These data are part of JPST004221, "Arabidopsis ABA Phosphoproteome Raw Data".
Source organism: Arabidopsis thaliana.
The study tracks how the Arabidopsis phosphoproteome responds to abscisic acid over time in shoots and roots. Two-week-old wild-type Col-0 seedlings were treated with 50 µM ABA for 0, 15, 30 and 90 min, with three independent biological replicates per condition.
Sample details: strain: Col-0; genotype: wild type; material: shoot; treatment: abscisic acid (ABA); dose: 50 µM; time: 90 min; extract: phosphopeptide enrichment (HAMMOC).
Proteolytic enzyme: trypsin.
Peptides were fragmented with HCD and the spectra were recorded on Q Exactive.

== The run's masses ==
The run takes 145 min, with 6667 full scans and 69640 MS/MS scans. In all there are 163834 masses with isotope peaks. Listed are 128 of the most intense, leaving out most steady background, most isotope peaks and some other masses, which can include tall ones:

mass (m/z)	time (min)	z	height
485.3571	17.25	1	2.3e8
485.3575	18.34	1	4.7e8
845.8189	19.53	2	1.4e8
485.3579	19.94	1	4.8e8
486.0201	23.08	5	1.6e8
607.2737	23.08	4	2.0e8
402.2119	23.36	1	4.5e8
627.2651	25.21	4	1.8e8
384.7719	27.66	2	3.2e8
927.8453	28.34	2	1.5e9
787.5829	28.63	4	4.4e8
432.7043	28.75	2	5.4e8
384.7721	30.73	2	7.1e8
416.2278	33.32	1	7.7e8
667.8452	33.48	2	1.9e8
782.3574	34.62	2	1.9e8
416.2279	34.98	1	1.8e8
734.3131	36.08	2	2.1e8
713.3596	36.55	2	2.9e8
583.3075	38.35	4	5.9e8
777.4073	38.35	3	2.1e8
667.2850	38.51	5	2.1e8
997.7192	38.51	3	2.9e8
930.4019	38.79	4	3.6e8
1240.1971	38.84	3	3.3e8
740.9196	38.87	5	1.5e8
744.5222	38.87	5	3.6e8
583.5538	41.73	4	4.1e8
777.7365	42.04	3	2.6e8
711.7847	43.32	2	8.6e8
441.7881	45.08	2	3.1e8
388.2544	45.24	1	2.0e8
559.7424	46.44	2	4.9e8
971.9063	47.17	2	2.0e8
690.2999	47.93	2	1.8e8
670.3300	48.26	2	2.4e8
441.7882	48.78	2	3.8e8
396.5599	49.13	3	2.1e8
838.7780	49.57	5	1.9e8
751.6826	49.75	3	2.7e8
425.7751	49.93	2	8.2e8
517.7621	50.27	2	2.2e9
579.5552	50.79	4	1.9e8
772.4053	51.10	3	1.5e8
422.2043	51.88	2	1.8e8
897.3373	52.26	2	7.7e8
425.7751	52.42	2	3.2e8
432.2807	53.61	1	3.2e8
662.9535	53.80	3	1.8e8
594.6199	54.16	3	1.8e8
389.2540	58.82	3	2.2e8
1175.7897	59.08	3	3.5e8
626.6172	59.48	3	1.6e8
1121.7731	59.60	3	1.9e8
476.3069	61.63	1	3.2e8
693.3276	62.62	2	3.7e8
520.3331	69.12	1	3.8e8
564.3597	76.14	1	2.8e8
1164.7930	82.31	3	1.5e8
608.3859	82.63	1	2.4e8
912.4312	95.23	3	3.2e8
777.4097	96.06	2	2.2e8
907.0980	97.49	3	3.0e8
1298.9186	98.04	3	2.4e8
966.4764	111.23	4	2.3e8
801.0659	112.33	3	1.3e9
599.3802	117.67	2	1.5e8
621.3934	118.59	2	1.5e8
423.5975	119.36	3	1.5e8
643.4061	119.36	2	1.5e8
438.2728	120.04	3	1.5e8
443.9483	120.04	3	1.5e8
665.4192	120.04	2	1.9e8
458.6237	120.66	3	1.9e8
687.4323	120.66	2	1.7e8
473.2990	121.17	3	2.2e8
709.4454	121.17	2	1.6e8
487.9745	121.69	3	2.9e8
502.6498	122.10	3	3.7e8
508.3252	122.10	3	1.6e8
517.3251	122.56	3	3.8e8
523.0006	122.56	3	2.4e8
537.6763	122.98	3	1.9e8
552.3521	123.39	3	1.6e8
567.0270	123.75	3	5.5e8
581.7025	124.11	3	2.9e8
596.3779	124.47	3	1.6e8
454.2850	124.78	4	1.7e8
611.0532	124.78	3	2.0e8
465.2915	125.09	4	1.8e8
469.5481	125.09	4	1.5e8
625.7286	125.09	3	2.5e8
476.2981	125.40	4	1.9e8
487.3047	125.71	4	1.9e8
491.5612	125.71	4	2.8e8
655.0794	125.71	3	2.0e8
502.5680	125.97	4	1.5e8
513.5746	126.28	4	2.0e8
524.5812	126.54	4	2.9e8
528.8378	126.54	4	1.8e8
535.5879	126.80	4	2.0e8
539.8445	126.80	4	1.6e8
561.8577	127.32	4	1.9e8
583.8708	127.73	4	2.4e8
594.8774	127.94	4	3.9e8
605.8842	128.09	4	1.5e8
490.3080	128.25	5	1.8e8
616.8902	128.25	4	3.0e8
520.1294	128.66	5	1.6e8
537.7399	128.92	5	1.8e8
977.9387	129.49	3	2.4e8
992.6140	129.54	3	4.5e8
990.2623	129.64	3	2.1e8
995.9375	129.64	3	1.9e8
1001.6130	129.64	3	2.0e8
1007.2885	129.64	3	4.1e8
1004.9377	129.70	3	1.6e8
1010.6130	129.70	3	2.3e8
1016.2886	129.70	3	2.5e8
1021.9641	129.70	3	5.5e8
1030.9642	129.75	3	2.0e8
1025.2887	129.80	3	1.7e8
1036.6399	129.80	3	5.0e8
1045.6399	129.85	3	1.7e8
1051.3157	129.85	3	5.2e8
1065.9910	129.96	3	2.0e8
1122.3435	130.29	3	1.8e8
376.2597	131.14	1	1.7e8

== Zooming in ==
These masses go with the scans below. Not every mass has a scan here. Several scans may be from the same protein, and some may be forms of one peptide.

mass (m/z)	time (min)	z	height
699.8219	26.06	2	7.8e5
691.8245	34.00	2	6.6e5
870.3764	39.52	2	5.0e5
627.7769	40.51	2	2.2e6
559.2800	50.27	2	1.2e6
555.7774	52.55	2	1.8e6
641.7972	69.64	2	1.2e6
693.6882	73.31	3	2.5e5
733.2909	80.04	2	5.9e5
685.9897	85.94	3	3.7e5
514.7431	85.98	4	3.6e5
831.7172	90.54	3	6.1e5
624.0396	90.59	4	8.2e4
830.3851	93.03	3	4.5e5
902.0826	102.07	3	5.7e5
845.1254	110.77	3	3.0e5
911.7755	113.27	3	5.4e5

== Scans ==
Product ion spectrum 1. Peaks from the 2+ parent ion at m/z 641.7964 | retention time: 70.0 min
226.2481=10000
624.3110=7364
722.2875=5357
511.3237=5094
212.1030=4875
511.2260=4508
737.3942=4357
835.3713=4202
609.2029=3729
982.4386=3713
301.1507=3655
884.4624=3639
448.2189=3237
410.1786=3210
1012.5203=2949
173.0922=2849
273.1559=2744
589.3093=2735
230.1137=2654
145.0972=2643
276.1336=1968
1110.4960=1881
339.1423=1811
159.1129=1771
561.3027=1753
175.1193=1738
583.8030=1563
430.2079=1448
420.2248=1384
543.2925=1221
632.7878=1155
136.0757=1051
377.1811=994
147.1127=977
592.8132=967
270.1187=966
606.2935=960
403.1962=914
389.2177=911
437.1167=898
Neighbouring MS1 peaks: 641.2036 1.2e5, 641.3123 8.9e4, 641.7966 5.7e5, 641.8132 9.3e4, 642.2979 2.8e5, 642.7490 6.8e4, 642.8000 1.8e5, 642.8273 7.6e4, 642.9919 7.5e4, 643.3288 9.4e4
Assignment: ATGAFILTAS[Phospho]HN
How sure: very high
Source protein: Probable phosphoglucomutase, cytoplasmic 2 (At1g70730, Q9SGC1) (or a close relative)
Assignments:
226.2481=10000 [unassigned]
624.3110=7364 [y6-H3PO4+]
722.2875=5357 [y6+]
511.3237=5094 [unassigned]
212.1030=4875 [b3-H2O+]
511.2260=4508 [y5-H3PO4+]
737.3942=4357 [y7-H3PO4+]
835.3713=4202 [y7+]
609.2029=3729 [y5+]
982.4386=3713 [y8+]
301.1507=3655 [b4+]
884.4624=3639 [y8-H3PO4+]
448.2189=3237 [b5+]
410.1786=3210 [y4-H3PO4+]
1012.5203=2949 [y10-H3PO4+]
173.0922=2849 [b2+]
273.1559=2744 [a4+]
589.3093=2735 [unassigned]
230.1137=2654 [b3+]
145.0972=2643 [a2+]
276.1336=1968 [internal-GAF]
1110.4960=1881 [y10+]
339.1423=1811 [y3-H3PO4+]
159.1129=1771 [unassigned]
561.3027=1753 [b6+]
175.1193=1738 [unassigned]
583.8030=1563 [unassigned]
430.2079=1448 [b5-H2O+]
420.2248=1384 [a5+]
543.2925=1221 [b6-H2O+]
632.7878=1155 [prec-H2O++]
136.0757=1051 [unassigned]
377.1811=994 [internal-TGAF]
147.1127=977 [unassigned]
592.8132=967 [unassigned]
270.1187=966 [y2+]
606.2935=960 [unassigned]
403.1962=914 [unassigned]
389.2177=911 [internal-GAFI]
437.1167=898 [y3+]

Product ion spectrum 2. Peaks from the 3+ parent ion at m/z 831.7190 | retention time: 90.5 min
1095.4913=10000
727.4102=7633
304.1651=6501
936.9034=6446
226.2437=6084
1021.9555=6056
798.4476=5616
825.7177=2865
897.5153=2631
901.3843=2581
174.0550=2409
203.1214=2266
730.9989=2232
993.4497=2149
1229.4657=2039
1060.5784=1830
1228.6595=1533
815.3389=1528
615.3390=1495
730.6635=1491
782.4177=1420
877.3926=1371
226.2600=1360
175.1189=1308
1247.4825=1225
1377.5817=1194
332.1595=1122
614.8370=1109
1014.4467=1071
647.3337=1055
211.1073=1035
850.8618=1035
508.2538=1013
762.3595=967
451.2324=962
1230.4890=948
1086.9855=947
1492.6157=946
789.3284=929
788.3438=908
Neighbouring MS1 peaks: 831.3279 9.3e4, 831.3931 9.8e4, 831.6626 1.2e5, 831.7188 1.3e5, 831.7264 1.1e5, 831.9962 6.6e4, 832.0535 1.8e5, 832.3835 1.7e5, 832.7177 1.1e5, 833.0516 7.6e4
Assignment: IW[Trp->Kynurenin]FGIATAHDFESHDDITEER
How sure: high
Source protein: Photosystem I P700 chlorophyll a apoprotein A2 (psaB, P56767)
Assignments:
1095.4913=10000 [b19++]
727.4102=7633 [unassigned]
304.1651=6501 [b2+]
936.9034=6446 [y16++]
226.2437=6084 [unassigned]
1021.9555=6056 [y18++]
798.4476=5616 [unassigned]
825.7177=2865 [prec-H2O+++]
897.5153=2631 [unassigned]
901.3843=2581 [y15++]
174.0550=2409 [unassigned]
203.1214=2266 [unassigned]
730.9989=2232 [y19+++ isotope]
993.4497=2149 [y17++]
1229.4657=2039 [unassigned]
1060.5784=1830 [unassigned]
1228.6595=1533 [unassigned]
815.3389=1528 [y13++]
615.3390=1495 [unassigned]
730.6635=1491 [y19+++]
782.4177=1420 [unassigned]
877.3926=1371 [y7+]
226.2600=1360 [unassigned]
175.1189=1308 [y1+]
1247.4825=1225 [unassigned]
1377.5817=1194 [y11+]
332.1595=1122 [unassigned]
614.8370=1109 [unassigned]
1014.4467=1071 [y8+]
647.3337=1055 [y5+]
211.1073=1035 [unassigned]
850.8618=1035 [y14++]
508.2538=1013 [b4+]
762.3595=967 [y6+]
451.2324=962 [b3+]
1230.4890=948 [unassigned]
1086.9855=947 [y19-NH3++]
1492.6157=946 [y12+]
789.3284=929 [unassigned]
788.3438=908 [unassigned]

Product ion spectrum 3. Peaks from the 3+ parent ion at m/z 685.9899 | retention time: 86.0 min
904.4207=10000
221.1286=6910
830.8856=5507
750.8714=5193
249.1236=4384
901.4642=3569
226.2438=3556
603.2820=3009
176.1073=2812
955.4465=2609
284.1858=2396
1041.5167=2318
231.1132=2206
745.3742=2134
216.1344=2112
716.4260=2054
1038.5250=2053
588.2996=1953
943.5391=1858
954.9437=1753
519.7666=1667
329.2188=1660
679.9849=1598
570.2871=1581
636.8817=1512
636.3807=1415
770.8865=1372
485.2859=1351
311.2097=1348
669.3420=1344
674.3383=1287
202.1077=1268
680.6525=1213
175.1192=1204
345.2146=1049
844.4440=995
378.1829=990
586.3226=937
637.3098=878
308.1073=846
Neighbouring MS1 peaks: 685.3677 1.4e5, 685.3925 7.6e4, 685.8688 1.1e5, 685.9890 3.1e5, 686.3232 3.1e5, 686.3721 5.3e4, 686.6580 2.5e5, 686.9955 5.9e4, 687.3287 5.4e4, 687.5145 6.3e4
Assignment: FTFC[Carbamidomethyl]YDALHGVAGAYAHR
How sure: very high
Source protein: Probable phosphoglucomutase, cytoplasmic 2 (At1g70730, Q9SGC1) (or a close relative)
Assignments:
904.4207=10000 [y16++]
221.1286=6910 [a2+]
830.8856=5507 [y15++]
750.8714=5193 [y14++]
249.1236=4384 [b2+]
901.4642=3569 [y9+]
226.2438=3556 [unassigned]
603.2820=3009 [y16+++]
176.1073=2812 [unassigned]
955.4465=2609 [y17++ isotope]
284.1858=2396 [unassigned]
1041.5167=2318 [unassigned]
231.1132=2206 [b2-H2O+]
745.3742=2134 [y7+]
216.1344=2112 [unassigned]
716.4260=2054 [unassigned]
1038.5250=2053 [y10+]
588.2996=1953 [unassigned]
943.5391=1858 [unassigned]
954.9437=1753 [y17++]
519.7666=1667 [y10++]
329.2188=1660 [unassigned]
679.9849=1598 [prec-H2O+++]
570.2871=1581 [unassigned]
636.8817=1512 [unassigned]
636.3807=1415 [unassigned]
770.8865=1372 [unassigned]
485.2859=1351 [unassigned]
311.2097=1348 [unassigned]
669.3420=1344 [y13++]
674.3383=1287 [y6+]
202.1077=1268 [unassigned]
680.6525=1213 [unassigned]
175.1192=1204 [y1+]
345.2146=1049 [unassigned]
844.4440=995 [y8+]
378.1829=990 [b3-H2O+]
586.3226=937 [unassigned]
637.3098=878 [unassigned]
308.1073=846 [internal-FC[Carbamidomethyl]]

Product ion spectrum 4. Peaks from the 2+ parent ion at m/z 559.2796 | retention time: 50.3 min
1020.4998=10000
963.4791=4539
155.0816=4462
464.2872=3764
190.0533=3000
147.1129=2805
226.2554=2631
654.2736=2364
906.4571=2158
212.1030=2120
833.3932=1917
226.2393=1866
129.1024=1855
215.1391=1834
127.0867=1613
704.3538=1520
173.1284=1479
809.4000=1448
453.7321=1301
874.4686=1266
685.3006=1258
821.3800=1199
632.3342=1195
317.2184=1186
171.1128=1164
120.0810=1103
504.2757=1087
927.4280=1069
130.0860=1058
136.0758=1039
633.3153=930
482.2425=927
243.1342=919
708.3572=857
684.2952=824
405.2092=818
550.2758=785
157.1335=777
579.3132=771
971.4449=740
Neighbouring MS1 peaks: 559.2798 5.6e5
Assignment: PGGPTEDFGIK
How sure: very high
Source protein: Probable phosphoglucomutase, cytoplasmic 2 (At1g70730, Q9SGC1) (or a close relative)
Assignments:
1020.4998=10000 [y10+]
963.4791=4539 [y9+]
155.0816=4462 [b2+]
464.2872=3764 [y4+]
190.0533=3000 [unassigned]
147.1129=2805 [y1+]
226.2554=2631 [unassigned]
654.2736=2364 [b7+]
906.4571=2158 [y8+]
212.1030=2120 [b3+]
833.3932=1917 [unassigned]
226.2393=1866 [unassigned]
129.1024=1855 [y1-H2O+]
215.1391=1834 [unassigned]
127.0867=1613 [a2+]
704.3538=1520 [unassigned]
173.1284=1479 [unassigned]
809.4000=1448 [y7+]
453.7321=1301 [y8++]
874.4686=1266 [unassigned]
685.3006=1258 [unassigned]
821.3800=1199 [unassigned]
632.3342=1195 [unassigned]
317.2184=1186 [y3+]
171.1128=1164 [internal-GI]
120.0810=1103 [imm F]
504.2757=1087 [unassigned]
927.4280=1069 [unassigned]
130.0860=1058 [y1-NH3+]
136.0758=1039 [unassigned]
633.3153=930 [unassigned]
482.2425=927 [y9++]
243.1342=919 [unassigned]
708.3572=857 [y6+]
684.2952=824 [unassigned]
405.2092=818 [y7++]
550.2758=785 [prec-H2O++]
157.1335=777 [unassigned]
579.3132=771 [y5+]
971.4449=740 [b10+]

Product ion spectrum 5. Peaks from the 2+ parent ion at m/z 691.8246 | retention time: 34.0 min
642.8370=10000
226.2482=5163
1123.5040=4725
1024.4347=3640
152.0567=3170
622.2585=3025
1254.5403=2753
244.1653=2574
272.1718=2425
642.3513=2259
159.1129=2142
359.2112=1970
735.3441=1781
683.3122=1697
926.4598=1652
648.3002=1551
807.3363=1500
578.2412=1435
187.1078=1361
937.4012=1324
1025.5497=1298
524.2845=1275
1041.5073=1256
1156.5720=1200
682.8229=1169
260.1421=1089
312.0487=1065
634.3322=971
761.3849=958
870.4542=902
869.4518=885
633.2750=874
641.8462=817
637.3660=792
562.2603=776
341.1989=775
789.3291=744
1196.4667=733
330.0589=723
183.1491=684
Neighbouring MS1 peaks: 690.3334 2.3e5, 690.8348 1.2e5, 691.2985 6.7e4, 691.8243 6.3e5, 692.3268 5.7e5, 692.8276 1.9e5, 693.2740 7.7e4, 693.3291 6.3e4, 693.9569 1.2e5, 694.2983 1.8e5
Assignment: KMVSSDLPNS[Phospho]PK
How sure: very high
Source protein: Nematode resistance protein-like HSPRO2 (HSPRO2, O04203)
Assignments:
642.8370=10000 [prec-H3PO4++]
226.2482=5163 [unassigned]
1123.5040=4725 [y10+]
1024.4347=3640 [y9+]
152.0567=3170 [unassigned]
622.2585=3025 [y5+]
1254.5403=2753 [y11+]
244.1653=2574 [y2+]
272.1718=2425 [unassigned]
642.3513=2259 [unassigned]
159.1129=2142 [internal-VS-CO]
359.2112=1970 [b3+]
735.3441=1781 [y6+]
683.3122=1697 [prec-NH3++]
926.4598=1652 [y9-H3PO4+]
648.3002=1551 [b6+]
807.3363=1500 [unassigned]
578.2412=1435 [unassigned]
187.1078=1361 [internal-VS]
937.4012=1324 [y8+]
1025.5497=1298 [unassigned]
524.2845=1275 [y5-H3PO4+]
1041.5073=1256 [b10-H3PO4+]
1156.5720=1200 [y11-H3PO4+]
682.8229=1169 [prec-H2O++]
260.1421=1089 [b2+]
312.0487=1065 [unassigned]
634.3322=971 [unassigned]
761.3849=958 [b7+]
870.4542=902 [unassigned]
869.4518=885 [unassigned]
633.2750=874 [unassigned]
641.8462=817 [unassigned]
637.3660=792 [y6-H3PO4+]
562.2603=776 [y10++]
341.1989=775 [b3-H2O+]
789.3291=744 [unassigned]
1196.4667=733 [unassigned]
330.0589=723 [unassigned]
183.1491=684 [unassigned]

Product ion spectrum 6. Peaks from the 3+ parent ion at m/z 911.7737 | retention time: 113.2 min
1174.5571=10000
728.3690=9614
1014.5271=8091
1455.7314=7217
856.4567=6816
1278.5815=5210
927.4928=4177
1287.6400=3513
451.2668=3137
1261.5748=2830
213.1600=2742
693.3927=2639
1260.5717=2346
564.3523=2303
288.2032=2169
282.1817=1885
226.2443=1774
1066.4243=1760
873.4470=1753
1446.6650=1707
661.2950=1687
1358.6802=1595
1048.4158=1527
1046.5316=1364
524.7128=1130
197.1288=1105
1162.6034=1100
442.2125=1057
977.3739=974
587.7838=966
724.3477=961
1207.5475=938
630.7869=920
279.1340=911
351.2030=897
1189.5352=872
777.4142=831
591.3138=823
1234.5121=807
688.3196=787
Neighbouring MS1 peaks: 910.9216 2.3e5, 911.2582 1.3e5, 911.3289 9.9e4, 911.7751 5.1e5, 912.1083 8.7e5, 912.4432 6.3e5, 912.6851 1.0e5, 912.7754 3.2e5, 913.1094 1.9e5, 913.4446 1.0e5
Assignment: IVPVSS[Phospho]PISC[Carbamidomethyl]SAPALC[Carbamidomethyl]SAYELYLR
How sure: moderate
Competing matches: IVPVS[Phospho]SPISC[Carbamidomethyl]SAPALC[Carbamidomethyl]SAYELYLR, very low
Localization is not certain.
Source protein: Nematode resistance protein-like HSPRO2 (HSPRO2, O04203)
Assignments for the leading candidate:
1174.5571=10000 [y9+]
728.3690=9614 [y12++]
1014.5271=8091 [y8+]
1455.7314=7217 [y12+]
856.4567=6816 [y6+]
1278.5815=5210 [b12+]
927.4928=4177 [y7+]
1287.6400=3513 [y10+]
451.2668=3137 [y3+]
1261.5748=2830 [b12-H2O+ isotope]
213.1600=2742 [b2+]
693.3927=2639 [y5+]
1260.5717=2346 [b12-H2O+]
564.3523=2303 [y4+]
288.2032=2169 [y2+]
282.1817=1885 [internal-PAL]
226.2443=1774 [unassigned]
1066.4243=1760 [unassigned]
873.4470=1753 [b8+]
1446.6650=1707 [b14+]
661.2950=1687 [internal-PVSS[Phospho]PI]
1358.6802=1595 [y11+]
1048.4158=1527 [unassigned]
1046.5316=1364 [unassigned]
524.7128=1130 [unassigned]
197.1288=1105 [internal-VP]
1162.6034=1100 [unassigned]
442.2125=1057 [internal-PALC[Carbamidomethyl]]
977.3739=974 [unassigned]
587.7838=966 [y9++]
724.3477=961 [unassigned]
1207.5475=938 [b11+]
630.7869=920 [unassigned]
279.1340=911 [unassigned]
351.2030=897 [unassigned]
1189.5352=872 [b11-H2O+]
777.4142=831 [unassigned]
591.3138=823 [unassigned]
1234.5121=807 [unassigned]
688.3196=787 [unassigned]

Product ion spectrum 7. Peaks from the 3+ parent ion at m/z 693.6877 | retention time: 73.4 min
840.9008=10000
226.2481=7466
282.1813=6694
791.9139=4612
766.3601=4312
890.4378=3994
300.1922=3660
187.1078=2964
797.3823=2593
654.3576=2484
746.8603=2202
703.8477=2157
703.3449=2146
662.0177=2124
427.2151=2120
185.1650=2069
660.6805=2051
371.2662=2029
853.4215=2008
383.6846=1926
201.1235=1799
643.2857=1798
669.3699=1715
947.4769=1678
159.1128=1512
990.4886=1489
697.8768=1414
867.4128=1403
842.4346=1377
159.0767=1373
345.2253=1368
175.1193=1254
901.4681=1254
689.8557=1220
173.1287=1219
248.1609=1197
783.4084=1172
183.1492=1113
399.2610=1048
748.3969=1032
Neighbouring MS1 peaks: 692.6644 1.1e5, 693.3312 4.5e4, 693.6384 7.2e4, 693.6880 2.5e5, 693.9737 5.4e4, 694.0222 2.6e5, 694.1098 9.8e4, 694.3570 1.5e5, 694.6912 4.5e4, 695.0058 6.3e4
Assignment: VSLVSTSPIDGQKPGTS[Phospho]GLR
How sure: moderate
Competing matches: VSLVSTSPIDGQKPGT[Phospho]SGLR, very low
Localization is not certain.
Source protein: Probable phosphoglucomutase, cytoplasmic 2 (At1g70730, Q9SGC1)
Assignments for the leading candidate:
840.9008=10000 [y16++]
226.2481=7466 [unassigned]
282.1813=6694 [b3-H2O+]
791.9139=4612 [y16-H3PO4++]
766.3601=4312 [unassigned]
890.4378=3994 [y17++]
300.1922=3660 [b3+]
187.1078=2964 [b2+]
797.3823=2593 [y15++]
654.3576=2484 [y13-H3PO4++]
746.8603=2202 [y14++]
703.8477=2157 [y13++ isotope]
703.3449=2146 [y13++]
662.0177=2124 [unassigned]
427.2151=2120 [unassigned]
185.1650=2069 [unassigned]
660.6805=2051 [unassigned]
371.2662=2029 [a4+]
853.4215=2008 [unassigned]
383.6846=1926 [unassigned]
201.1235=1799 [internal-SL]
643.2857=1798 [unassigned]
669.3699=1715 [y7-H3PO4+]
947.4769=1678 [unassigned]
159.1128=1512 [a2+]
990.4886=1489 [y19++]
697.8768=1414 [y14-H3PO4++]
867.4128=1403 [unassigned]
842.4346=1377 [unassigned]
159.0767=1373 [internal-GT]
345.2253=1368 [y3+]
175.1193=1254 [y1+]
901.4681=1254 [unassigned]
689.8557=1220 [unassigned]
173.1287=1219 [internal-SL-CO]
248.1609=1197 [unassigned]
783.4084=1172 [unassigned]
183.1492=1113 [unassigned]
399.2610=1048 [b4+]
748.3969=1032 [y15-H3PO4++]

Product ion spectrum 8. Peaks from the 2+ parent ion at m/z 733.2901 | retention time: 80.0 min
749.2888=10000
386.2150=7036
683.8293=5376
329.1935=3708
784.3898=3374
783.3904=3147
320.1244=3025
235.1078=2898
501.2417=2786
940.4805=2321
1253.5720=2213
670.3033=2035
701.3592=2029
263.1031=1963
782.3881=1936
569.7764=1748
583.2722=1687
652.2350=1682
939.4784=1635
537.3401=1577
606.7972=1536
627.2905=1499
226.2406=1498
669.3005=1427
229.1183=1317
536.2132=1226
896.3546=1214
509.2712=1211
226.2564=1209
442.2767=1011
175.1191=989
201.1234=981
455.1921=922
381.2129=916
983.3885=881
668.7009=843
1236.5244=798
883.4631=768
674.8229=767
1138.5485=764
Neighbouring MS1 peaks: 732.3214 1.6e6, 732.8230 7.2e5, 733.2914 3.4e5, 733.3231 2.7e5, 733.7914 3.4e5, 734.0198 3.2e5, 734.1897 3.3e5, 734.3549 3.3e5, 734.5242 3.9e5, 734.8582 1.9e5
Assignment: DFGYSFPC[Trioxidation]DGPGR
How sure: high
Source protein: Photosystem I P700 chlorophyll a apoprotein A2 (psaB, P56767)
Assignments:
749.2888=10000 [y7+]
386.2150=7036 [y4+]
683.8293=5376 [unassigned]
329.1935=3708 [y3+]
784.3898=3374 [unassigned]
783.3904=3147 [unassigned]
320.1244=3025 [b3+]
235.1078=2898 [a2+]
501.2417=2786 [y5+]
940.4805=2321 [unassigned]
1253.5720=2213 [unassigned]
670.3033=2035 [unassigned]
701.3592=2029 [unassigned]
263.1031=1963 [b2+]
782.3881=1936 [unassigned]
569.7764=1748 [unassigned]
583.2722=1687 [unassigned]
652.2350=1682 [y6+]
939.4784=1635 [unassigned]
537.3401=1577 [unassigned]
606.7972=1536 [unassigned]
627.2905=1499 [unassigned]
226.2406=1498 [unassigned]
669.3005=1427 [unassigned]
229.1183=1317 [unassigned]
536.2132=1226 [unassigned]
896.3546=1214 [y8+]
509.2712=1211 [unassigned]
226.2564=1209 [unassigned]
442.2767=1011 [unassigned]
175.1191=989 [y1+]
201.1234=981 [unassigned]
455.1921=922 [internal-FGYS]
381.2129=916 [unassigned]
983.3885=881 [y9+]
668.7009=843 [unassigned]
1236.5244=798 [unassigned]
883.4631=768 [unassigned]
674.8229=767 [unassigned]
1138.5485=764 [unassigned]

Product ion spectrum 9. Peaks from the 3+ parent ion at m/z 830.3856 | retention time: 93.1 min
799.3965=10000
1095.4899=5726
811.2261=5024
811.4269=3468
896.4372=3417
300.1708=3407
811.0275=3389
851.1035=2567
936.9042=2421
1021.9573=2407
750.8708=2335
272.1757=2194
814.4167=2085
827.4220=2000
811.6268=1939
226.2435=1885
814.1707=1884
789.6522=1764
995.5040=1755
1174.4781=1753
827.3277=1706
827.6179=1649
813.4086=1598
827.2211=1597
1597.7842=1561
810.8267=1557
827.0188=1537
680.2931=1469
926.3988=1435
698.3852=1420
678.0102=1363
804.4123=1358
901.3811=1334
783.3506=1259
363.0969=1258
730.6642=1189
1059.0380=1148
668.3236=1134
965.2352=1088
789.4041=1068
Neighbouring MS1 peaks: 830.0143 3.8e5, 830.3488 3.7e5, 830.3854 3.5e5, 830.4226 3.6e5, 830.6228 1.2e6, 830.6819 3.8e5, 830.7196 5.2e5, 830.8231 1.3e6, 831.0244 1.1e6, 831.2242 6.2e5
Against scan 2, the neutral mass is about 4.00 Da lighter. The peaks in common include scan 2's y15++, y16++, y18++ and y19+++. Shifted by that mass: scan 2's b2+ to 300.17.
Assignment: IWFGIATAHDFESHDDITEER
How sure: low
Source protein: Photosystem I P700 chlorophyll a apoprotein A2 (psaB, P56767), if the peptide is right
Assignments:
799.3965=10000 [unassigned]
1095.4899=5726 [y19++]
811.2261=5024 [unassigned]
811.4269=3468 [unassigned]
896.4372=3417 [unassigned]
300.1708=3407 [b2+]
811.0275=3389 [unassigned]
851.1035=2567 [unassigned]
936.9042=2421 [y16++]
1021.9573=2407 [y18++]
750.8708=2335 [unassigned]
272.1757=2194 [a2+]
814.4167=2085 [unassigned]
827.4220=2000 [unassigned]
811.6268=1939 [unassigned]
226.2435=1885 [unassigned]
814.1707=1884 [unassigned]
789.6522=1764 [unassigned]
995.5040=1755 [unassigned]
1174.4781=1753 [unassigned]
827.3277=1706 [unassigned]
827.6179=1649 [unassigned]
813.4086=1598 [unassigned]
827.2211=1597 [unassigned]
1597.7842=1561 [unassigned]
810.8267=1557 [unassigned]
827.0188=1537 [unassigned]
680.2931=1469 [y11-H2O++]
926.3988=1435 [unassigned]
698.3852=1420 [unassigned]
678.0102=1363 [unassigned]
804.4123=1358 [unassigned]
901.3811=1334 [y15++]
783.3506=1259 [unassigned]
363.0969=1258 [unassigned]
730.6642=1189 [y19+++]
1059.0380=1148 [unassigned]
668.3236=1134 [unassigned]
965.2352=1088 [unassigned]
789.4041=1068 [unassigned]

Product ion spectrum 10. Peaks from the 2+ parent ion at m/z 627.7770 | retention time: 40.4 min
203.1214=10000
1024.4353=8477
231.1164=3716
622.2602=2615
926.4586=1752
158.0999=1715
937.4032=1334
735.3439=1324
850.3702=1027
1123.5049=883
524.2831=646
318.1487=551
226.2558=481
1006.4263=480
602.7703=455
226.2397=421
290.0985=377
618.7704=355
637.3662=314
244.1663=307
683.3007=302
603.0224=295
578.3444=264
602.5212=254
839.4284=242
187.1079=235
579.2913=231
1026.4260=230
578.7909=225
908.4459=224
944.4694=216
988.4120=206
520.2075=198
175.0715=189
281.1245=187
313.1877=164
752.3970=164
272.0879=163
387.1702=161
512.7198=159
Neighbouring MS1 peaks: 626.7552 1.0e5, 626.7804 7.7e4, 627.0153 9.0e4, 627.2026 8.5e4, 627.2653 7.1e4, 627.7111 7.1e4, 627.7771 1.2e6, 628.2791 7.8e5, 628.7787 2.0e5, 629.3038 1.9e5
Compared with scan 5, the neutral mass is about 128.10 Da lighter. Shared peaks include scan 5's y2+, y5+, y6+, y8+, y9+ and y10+. Moved by the same mass: scan 5's b3+ to 231.12 (b2+ here), b6+ to 520.21 (b5+ here).
Assignment: MVSSDLPNS[Phospho]PK
How sure: very high
Source protein: Nematode resistance protein-like HSPRO2 (HSPRO2, O04203)
Assignments:
203.1214=10000 [a2+]
1024.4353=8477 [y9+]
231.1164=3716 [b2+]
622.2602=2615 [y5+]
926.4586=1752 [y9-H3PO4+]
158.0999=1715 [unassigned]
937.4032=1334 [y8+]
735.3439=1324 [y6+]
850.3702=1027 [y7+]
1123.5049=883 [y10+]
524.2831=646 [y5-H3PO4+]
318.1487=551 [b3+]
226.2558=481 [unassigned]
1006.4263=480 [y9-H2O+]
602.7703=455 [unassigned]
226.2397=421 [unassigned]
290.0985=377 [internal-SSD]
618.7704=355 [prec-H2O++]
637.3662=314 [y6-H3PO4+]
244.1663=307 [y2+]
683.3007=302 [unassigned]
603.0224=295 [unassigned]
578.3444=264 [unassigned]
602.5212=254 [unassigned]
839.4284=242 [y8-H3PO4+]
187.1079=235 [internal-VS]
579.2913=231 [prec-H3PO4++ isotope]
1026.4260=230 [unassigned]
578.7909=225 [prec-H3PO4++]
908.4459=224 [unassigned]
944.4694=216 [unassigned]
988.4120=206 [unassigned]
520.2075=198 [b5+]
175.0715=189 [internal-SS]
281.1245=187 [unassigned]
313.1877=164 [y3-H3PO4+]
752.3970=164 [y7-H3PO4+]
272.0879=163 [internal-SSD-H2O]
387.1702=161 [b4-H2O+]
512.7198=159 [y9++]

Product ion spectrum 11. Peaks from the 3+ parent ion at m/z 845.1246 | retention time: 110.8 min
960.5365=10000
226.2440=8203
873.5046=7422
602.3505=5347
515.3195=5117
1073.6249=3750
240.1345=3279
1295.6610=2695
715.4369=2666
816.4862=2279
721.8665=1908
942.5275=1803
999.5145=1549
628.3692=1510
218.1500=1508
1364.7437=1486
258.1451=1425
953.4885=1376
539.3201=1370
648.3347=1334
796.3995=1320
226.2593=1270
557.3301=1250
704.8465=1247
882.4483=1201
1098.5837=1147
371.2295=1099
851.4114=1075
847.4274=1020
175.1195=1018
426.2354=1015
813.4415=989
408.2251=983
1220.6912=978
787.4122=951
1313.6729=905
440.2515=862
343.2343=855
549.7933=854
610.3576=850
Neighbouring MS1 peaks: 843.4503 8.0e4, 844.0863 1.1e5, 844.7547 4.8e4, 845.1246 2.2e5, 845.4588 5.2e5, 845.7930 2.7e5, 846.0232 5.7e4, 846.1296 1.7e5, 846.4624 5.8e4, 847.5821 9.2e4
Assignment: VSALSVAGQADVAGSFLSGTLSPSLAK
How sure: very high
Source protein: Leucine-rich repeat (LRR) family protein (At1g33590, A0A1P8AWX3)
Assignments:
960.5365=10000 [y10+]
226.2440=8203 [unassigned]
873.5046=7422 [y9+]
602.3505=5347 [y6+]
515.3195=5117 [y5+]
1073.6249=3750 [y11+]
240.1345=3279 [b3-H2O+]
1295.6610=2695 [b15-H2O+]
715.4369=2666 [y7+]
816.4862=2279 [y8+]
721.8665=1908 [unassigned]
942.5275=1803 [y10-H2O+]
999.5145=1549 [b11+]
628.3692=1510 [b7+]
218.1500=1508 [y2+]
1364.7437=1486 [y14+]
258.1451=1425 [b3+]
953.4885=1376 [unassigned]
539.3201=1370 [b6-H2O+]
648.3347=1334 [unassigned]
796.3995=1320 [unassigned]
226.2593=1270 [unassigned]
557.3301=1250 [b6+]
704.8465=1247 [unassigned]
882.4483=1201 [unassigned]
1098.5837=1147 [b12+]
371.2295=1099 [b4+]
851.4114=1075 [unassigned]
847.4274=1020 [unassigned]
175.1195=1018 [unassigned]
426.2354=1015 [unassigned]
813.4415=989 [b9+]
408.2251=983 [unassigned]
1220.6912=978 [y12+]
787.4122=951 [unassigned]
1313.6729=905 [b15+]
440.2515=862 [b5-H2O+]
343.2343=855 [a4+]
549.7933=854 [unassigned]
610.3576=850 [b7-H2O+]

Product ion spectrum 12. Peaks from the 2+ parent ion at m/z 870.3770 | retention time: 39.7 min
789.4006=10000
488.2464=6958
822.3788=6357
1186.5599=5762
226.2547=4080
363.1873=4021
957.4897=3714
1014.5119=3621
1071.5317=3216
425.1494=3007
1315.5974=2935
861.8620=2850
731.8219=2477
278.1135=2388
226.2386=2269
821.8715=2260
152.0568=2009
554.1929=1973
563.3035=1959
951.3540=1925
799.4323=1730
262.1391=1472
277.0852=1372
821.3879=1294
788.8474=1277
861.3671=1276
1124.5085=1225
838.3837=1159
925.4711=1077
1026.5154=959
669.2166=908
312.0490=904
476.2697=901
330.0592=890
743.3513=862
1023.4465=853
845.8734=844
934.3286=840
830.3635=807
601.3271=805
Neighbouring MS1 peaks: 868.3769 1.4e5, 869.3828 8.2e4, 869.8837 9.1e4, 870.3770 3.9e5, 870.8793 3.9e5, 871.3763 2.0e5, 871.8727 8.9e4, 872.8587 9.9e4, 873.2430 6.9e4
Assignment: YNM[Oxidation]EN[Deamidated]GGPAPESITDK
How sure: very high
Source protein: Probable phosphoglucomutase, cytoplasmic 2 (At1g70730, Q9SGC1) (or a close relative)
Assignments:
789.4006=10000 [y7+]
488.2464=6958 [unassigned]
822.3788=6357 [unassigned]
1186.5599=5762 [y12+]
226.2547=4080 [unassigned]
363.1873=4021 [y3+]
957.4897=3714 [y9+]
1014.5119=3621 [y10+]
1071.5317=3216 [y11+]
425.1494=3007 [b3+]
1315.5974=2935 [y13+]
861.8620=2850 [prec-NH3++]
731.8219=2477 [y14++]
278.1135=2388 [b2+]
226.2386=2269 [unassigned]
821.8715=2260 [unassigned]
152.0568=2009 [unassigned]
554.1929=1973 [b4+]
563.3035=1959 [y5+]
951.3540=1925 [b9+]
799.4323=1730 [unassigned]
262.1391=1472 [y2+]
277.0852=1372 [internal-M[Oxidation]E]
821.3879=1294 [unassigned]
788.8474=1277 [y15++]
861.3671=1276 [prec-H2O++]
1124.5085=1225 [unassigned]
838.3837=1159 [unassigned]
925.4711=1077 [unassigned]
1026.5154=959 [unassigned]
669.2166=908 [b5+]
312.0490=904 [unassigned]
476.2697=901 [y4+]
330.0592=890 [unassigned]
743.3513=862 [unassigned]
1023.4465=853 [unassigned]
845.8734=844 [unassigned]
934.3286=840 [b9-NH3+]
830.3635=807 [unassigned]
601.3271=805 [unassigned]

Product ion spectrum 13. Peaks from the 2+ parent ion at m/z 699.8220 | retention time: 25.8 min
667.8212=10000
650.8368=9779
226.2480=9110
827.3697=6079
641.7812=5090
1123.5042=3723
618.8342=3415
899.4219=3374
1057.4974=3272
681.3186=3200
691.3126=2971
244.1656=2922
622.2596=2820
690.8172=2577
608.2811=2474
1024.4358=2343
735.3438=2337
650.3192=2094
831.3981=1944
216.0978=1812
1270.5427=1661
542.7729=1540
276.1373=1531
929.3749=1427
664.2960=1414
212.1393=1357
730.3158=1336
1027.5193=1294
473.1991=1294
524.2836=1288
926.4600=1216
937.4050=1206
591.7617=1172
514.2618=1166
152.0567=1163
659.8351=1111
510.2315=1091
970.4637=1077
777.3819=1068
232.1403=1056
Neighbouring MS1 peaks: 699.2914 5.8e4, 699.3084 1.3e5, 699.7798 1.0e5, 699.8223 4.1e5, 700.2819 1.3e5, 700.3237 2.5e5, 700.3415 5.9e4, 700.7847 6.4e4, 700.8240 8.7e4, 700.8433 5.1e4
Relative to scan 5, this peptide measures about 15.99 Da heavier. The peaks in common include that scan's y2+, y5+, y6+, y8+, y9+ and y10+. Shifted by that mass: that scan's b2+ to 276.14, b6+ to 664.30, b7+ to 777.38, y11+ to 1270.54.
Assignment: KM[Oxidation]VSSDLPNS[Phospho]PK
How sure: very high
Source protein: Nematode resistance protein-like HSPRO2 (HSPRO2, O04203)
Assignments:
667.8212=10000 [prec-CH4SO++]
650.8368=9779 [prec-H3PO4++]
226.2480=9110 [unassigned]
827.3697=6079 [unassigned]
641.7812=5090 [unassigned]
1123.5042=3723 [y10+]
618.8342=3415 [unassigned]
899.4219=3374 [unassigned]
1057.4974=3272 [b10-H3PO4+]
681.3186=3200 [unassigned]
691.3126=2971 [prec-NH3++]
244.1656=2922 [y2+]
622.2596=2820 [y5+]
690.8172=2577 [prec-H2O++]
608.2811=2474 [unassigned]
1024.4358=2343 [y9+]
735.3438=2337 [y6+]
650.3192=2094 [unassigned]
831.3981=1944 [unassigned]
216.0978=1812 [unassigned]
1270.5427=1661 [y11+]
542.7729=1540 [unassigned]
276.1373=1531 [b2+]
929.3749=1427 [unassigned]
664.2960=1414 [b6+]
212.1393=1357 [b2-CH4SO+]
730.3158=1336 [unassigned]
1027.5193=1294 [unassigned]
473.1991=1294 [unassigned]
524.2836=1288 [y5-H3PO4+]
926.4600=1216 [y9-H3PO4+]
937.4050=1206 [y8+]
591.7617=1172 [unassigned]
514.2618=1166 [unassigned]
152.0567=1163 [unassigned]
659.8351=1111 [unassigned]
510.2315=1091 [unassigned]
970.4637=1077 [b9-H2O+]
777.3819=1068 [b7+]
232.1403=1056 [unassigned]

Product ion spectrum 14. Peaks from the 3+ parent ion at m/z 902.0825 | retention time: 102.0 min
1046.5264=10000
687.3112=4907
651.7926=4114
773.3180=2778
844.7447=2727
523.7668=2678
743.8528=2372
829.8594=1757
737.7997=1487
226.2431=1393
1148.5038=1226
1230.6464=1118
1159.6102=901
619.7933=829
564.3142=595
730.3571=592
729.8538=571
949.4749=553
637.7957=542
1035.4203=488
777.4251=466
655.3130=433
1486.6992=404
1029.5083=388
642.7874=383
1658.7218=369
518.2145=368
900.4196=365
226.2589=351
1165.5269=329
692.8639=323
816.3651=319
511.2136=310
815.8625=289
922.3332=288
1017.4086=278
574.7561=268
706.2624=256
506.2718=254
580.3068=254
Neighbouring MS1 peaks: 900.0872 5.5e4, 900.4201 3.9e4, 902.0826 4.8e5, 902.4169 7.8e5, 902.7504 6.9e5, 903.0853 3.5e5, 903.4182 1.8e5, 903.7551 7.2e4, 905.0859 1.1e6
Assignment: MHS[Phospho]MQVQLLEFFSPSRQNTSTR
How sure: low
Source protein: Lyase (At3g24640, Q3EB10), if the peptide is right
Assignments:
1046.5264=10000 [y9+]
687.3112=4907 [unassigned]
651.7926=4114 [unassigned]
773.3180=2778 [unassigned]
844.7447=2727 [unassigned]
523.7668=2678 [y9++]
743.8528=2372 [unassigned]
829.8594=1757 [b13++]
737.7997=1487 [unassigned]
226.2431=1393 [unassigned]
1148.5038=1226 [b9+]
1230.6464=1118 [unassigned]
1159.6102=901 [unassigned]
619.7933=829 [unassigned]
564.3142=595 [unassigned]
730.3571=592 [unassigned]
729.8538=571 [unassigned]
949.4749=553 [y8+]
637.7957=542 [unassigned]
1035.4203=488 [b8+]
777.4251=466 [unassigned]
655.3130=433 [unassigned]
1486.6992=404 [unassigned]
1029.5083=388 [y9-NH3+]
642.7874=383 [unassigned]
1658.7218=369 [b13+]
518.2145=368 [b8++]
900.4196=365 [unassigned]
226.2589=351 [unassigned]
1165.5269=329 [unassigned]
692.8639=323 [unassigned]
816.3651=319 [unassigned]
511.2136=310 [unassigned]
815.8625=289 [unassigned]
922.3332=288 [b7+]
1017.4086=278 [b8-H2O+]
574.7561=268 [b9++]
706.2624=256 [unassigned]
506.2718=254 [unassigned]
580.3068=254 [unassigned]

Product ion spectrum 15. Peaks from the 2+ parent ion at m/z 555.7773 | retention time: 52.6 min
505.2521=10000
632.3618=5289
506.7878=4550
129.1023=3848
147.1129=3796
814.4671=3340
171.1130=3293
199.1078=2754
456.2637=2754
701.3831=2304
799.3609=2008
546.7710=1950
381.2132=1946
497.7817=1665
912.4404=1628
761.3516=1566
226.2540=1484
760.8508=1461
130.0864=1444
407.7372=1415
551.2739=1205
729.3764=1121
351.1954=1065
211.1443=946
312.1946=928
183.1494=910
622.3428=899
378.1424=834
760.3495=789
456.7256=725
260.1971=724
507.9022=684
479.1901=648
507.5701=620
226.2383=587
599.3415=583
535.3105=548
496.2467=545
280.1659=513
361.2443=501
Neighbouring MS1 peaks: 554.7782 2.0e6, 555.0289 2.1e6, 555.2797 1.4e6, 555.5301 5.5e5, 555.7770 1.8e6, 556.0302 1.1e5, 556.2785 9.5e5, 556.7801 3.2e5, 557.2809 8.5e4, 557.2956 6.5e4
Assignment: TPLS[Phospho]PSSTLK
How sure: very high
Source protein: Uncharacterized protein (At4g00890, A0A5S9XNQ5)
Assignments:
505.2521=10000 [y9++]
632.3618=5289 [y6+]
506.7878=4550 [prec-H3PO4++]
129.1023=3848 [y1-H2O+]
147.1129=3796 [y1+]
814.4671=3340 [y8-H3PO4+]
171.1130=3293 [a2+]
199.1078=2754 [b2+]
456.2637=2754 [y9-H3PO4++]
701.3831=2304 [y7-H3PO4+]
799.3609=2008 [y7+]
546.7710=1950 [prec-H2O++]
381.2132=1946 [b4-H3PO4+]
497.7817=1665 [unassigned]
912.4404=1628 [y8+]
761.3516=1566 [unassigned]
226.2540=1484 [unassigned]
760.8508=1461 [unassigned]
130.0864=1444 [y1-NH3+]
407.7372=1415 [y8-H3PO4++]
551.2739=1205 [unassigned]
729.3764=1121 [unassigned]
351.1954=1065 [y7-H3PO4++]
211.1443=946 [internal-PL]
312.1946=928 [b3+]
183.1494=910 [internal-PL-CO]
622.3428=899 [unassigned]
378.1424=834 [internal-PLS[Phospho]]
760.3495=789 [unassigned]
456.7256=725 [y8++]
260.1971=724 [y2+]
507.9022=684 [unassigned]
479.1901=648 [b4+]
507.5701=620 [unassigned]
226.2383=587 [unassigned]
599.3415=583 [unassigned]
535.3105=548 [y5+]
496.2467=545 [y9-H2O++]
280.1659=513 [unassigned]
361.2443=501 [y3+]

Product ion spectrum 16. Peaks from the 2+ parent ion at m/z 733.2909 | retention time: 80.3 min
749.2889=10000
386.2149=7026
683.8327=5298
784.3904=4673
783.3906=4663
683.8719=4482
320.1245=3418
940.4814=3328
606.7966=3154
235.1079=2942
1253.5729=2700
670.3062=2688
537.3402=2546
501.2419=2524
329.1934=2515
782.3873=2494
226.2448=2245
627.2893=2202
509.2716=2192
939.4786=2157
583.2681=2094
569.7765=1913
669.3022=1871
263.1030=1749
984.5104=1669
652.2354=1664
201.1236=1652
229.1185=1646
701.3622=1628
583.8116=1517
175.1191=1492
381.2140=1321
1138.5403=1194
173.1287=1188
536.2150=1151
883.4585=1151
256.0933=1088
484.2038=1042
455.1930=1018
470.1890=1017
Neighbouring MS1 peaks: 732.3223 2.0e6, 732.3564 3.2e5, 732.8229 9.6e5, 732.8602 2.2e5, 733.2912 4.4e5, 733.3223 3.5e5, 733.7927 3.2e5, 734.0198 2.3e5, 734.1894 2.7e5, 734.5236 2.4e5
Same precursor as scan 8 and at about the same time. Recurring here: scan 8's b2+, b3+, y1+, y3+, y4+, y5+, y6+ and y7+.
Assignment: DFGYSFPC[Trioxidation]DGPGR
How sure: high
Source protein: Photosystem I P700 chlorophyll a apoprotein A2 (psaB, P56767)
Assignments:
749.2889=10000 [y7+]
386.2149=7026 [y4+]
683.8327=5298 [unassigned]
784.3904=4673 [unassigned]
783.3906=4663 [unassigned]
683.8719=4482 [unassigned]
320.1245=3418 [b3+]
940.4814=3328 [unassigned]
606.7966=3154 [unassigned]
235.1079=2942 [a2+]
1253.5729=2700 [unassigned]
670.3062=2688 [unassigned]
537.3402=2546 [unassigned]
501.2419=2524 [y5+]
329.1934=2515 [y3+]
782.3873=2494 [unassigned]
226.2448=2245 [unassigned]
627.2893=2202 [unassigned]
509.2716=2192 [unassigned]
939.4786=2157 [unassigned]
583.2681=2094 [unassigned]
569.7765=1913 [unassigned]
669.3022=1871 [unassigned]
263.1030=1749 [b2+]
984.5104=1669 [unassigned]
652.2354=1664 [y6+]
201.1236=1652 [unassigned]
229.1185=1646 [unassigned]
701.3622=1628 [unassigned]
583.8116=1517 [unassigned]
175.1191=1492 [y1+]
381.2140=1321 [unassigned]
1138.5403=1194 [unassigned]
173.1287=1188 [unassigned]
536.2150=1151 [unassigned]
883.4585=1151 [unassigned]
256.0933=1088 [unassigned]
484.2038=1042 [unassigned]
455.1930=1018 [internal-FGYS]
470.1890=1017 [unassigned]

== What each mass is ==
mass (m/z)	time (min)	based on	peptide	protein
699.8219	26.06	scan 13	KM[Oxidation]VSSDLPNS[Phospho]PK	HSPRO2
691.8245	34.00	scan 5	KMVSSDLPNS[Phospho]PK	HSPRO2
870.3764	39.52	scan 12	YNM[Oxidation]EN[Deamidated]GGPAPESITDK	At1g70730 (or a close relative)
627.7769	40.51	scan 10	MVSSDLPNS[Phospho]PK	HSPRO2
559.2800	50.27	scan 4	PGGPTEDFGIK	At1g70730 (or a close relative)
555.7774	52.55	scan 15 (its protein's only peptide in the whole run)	TPLS[Phospho]PSSTLK	Uncharacterized protein (A0A5S9XNQ5) (rests on one peptide)
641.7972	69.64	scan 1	ATGAFILTAS[Phospho]HN	At1g70730 (or a close relative)
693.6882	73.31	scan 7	VSLVSTSPIDGQKPGTS[Phospho]GLR (site uncertain)	At1g70730
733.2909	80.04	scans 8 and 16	DFGYSFPC[Trioxidation]DGPGR	psaB
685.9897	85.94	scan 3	FTFC[Carbamidomethyl]YDALHGVAGAYAHR	At1g70730 (or a close relative)
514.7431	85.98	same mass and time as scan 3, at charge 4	FTFC[Carbamidomethyl]YDALHGVAGAYAHR	At1g70730 (or a close relative)
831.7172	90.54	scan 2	IW[Trp->Kynurenin]FGIATAHDFESHDDITEER	psaB
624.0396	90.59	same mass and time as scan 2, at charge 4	IW[Trp->Kynurenin]FGIATAHDFESHDDITEER	psaB
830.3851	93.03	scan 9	IWFGIATAHDFESHDDITEER (uncertain)	psaB, if the peptide is right
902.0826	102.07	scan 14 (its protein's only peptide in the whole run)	MHS[Phospho]MQVQLLEFFSPSRQNTSTR (uncertain)	Lyase (Q3EB10), if the peptide is right (rests on one peptide)
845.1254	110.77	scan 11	VSALSVAGQADVAGSFLSGTLSPSLAK	Leucine-rich repeat (LRR) family protein (A0A1P8AWX3)
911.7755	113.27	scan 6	IVPVSS[Phospho]PISC[Carbamidomethyl]SAPALC[Carbamidomethyl]SAYELYLR (site uncertain)	HSPRO2

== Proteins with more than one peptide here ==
- Scans 1, 3, 4, 7 and 12: 5 peptides of Probable phosphoglucomutase, cytoplasmic 2 (At1g70730, Q9SGC1). These scans cover residues 6-25, 115-153 and 223-240 of its 585 residues. 4 of the peptides could also come from a close relative.
- Scans 2, 8 and 16: 2 peptides of Photosystem I P700 chlorophyll a apoprotein A2 (psaB, P56767). These scans cover residues 21-41 and 552-564 of its 734 residues. Scan 9 may belong here too.
- Scans 5, 6, 10 and 13: 3 peptides of Nematode resistance protein-like HSPRO2 (HSPRO2, O04203). These scans cover residues 9-20 and 35-58 of its 435 residues.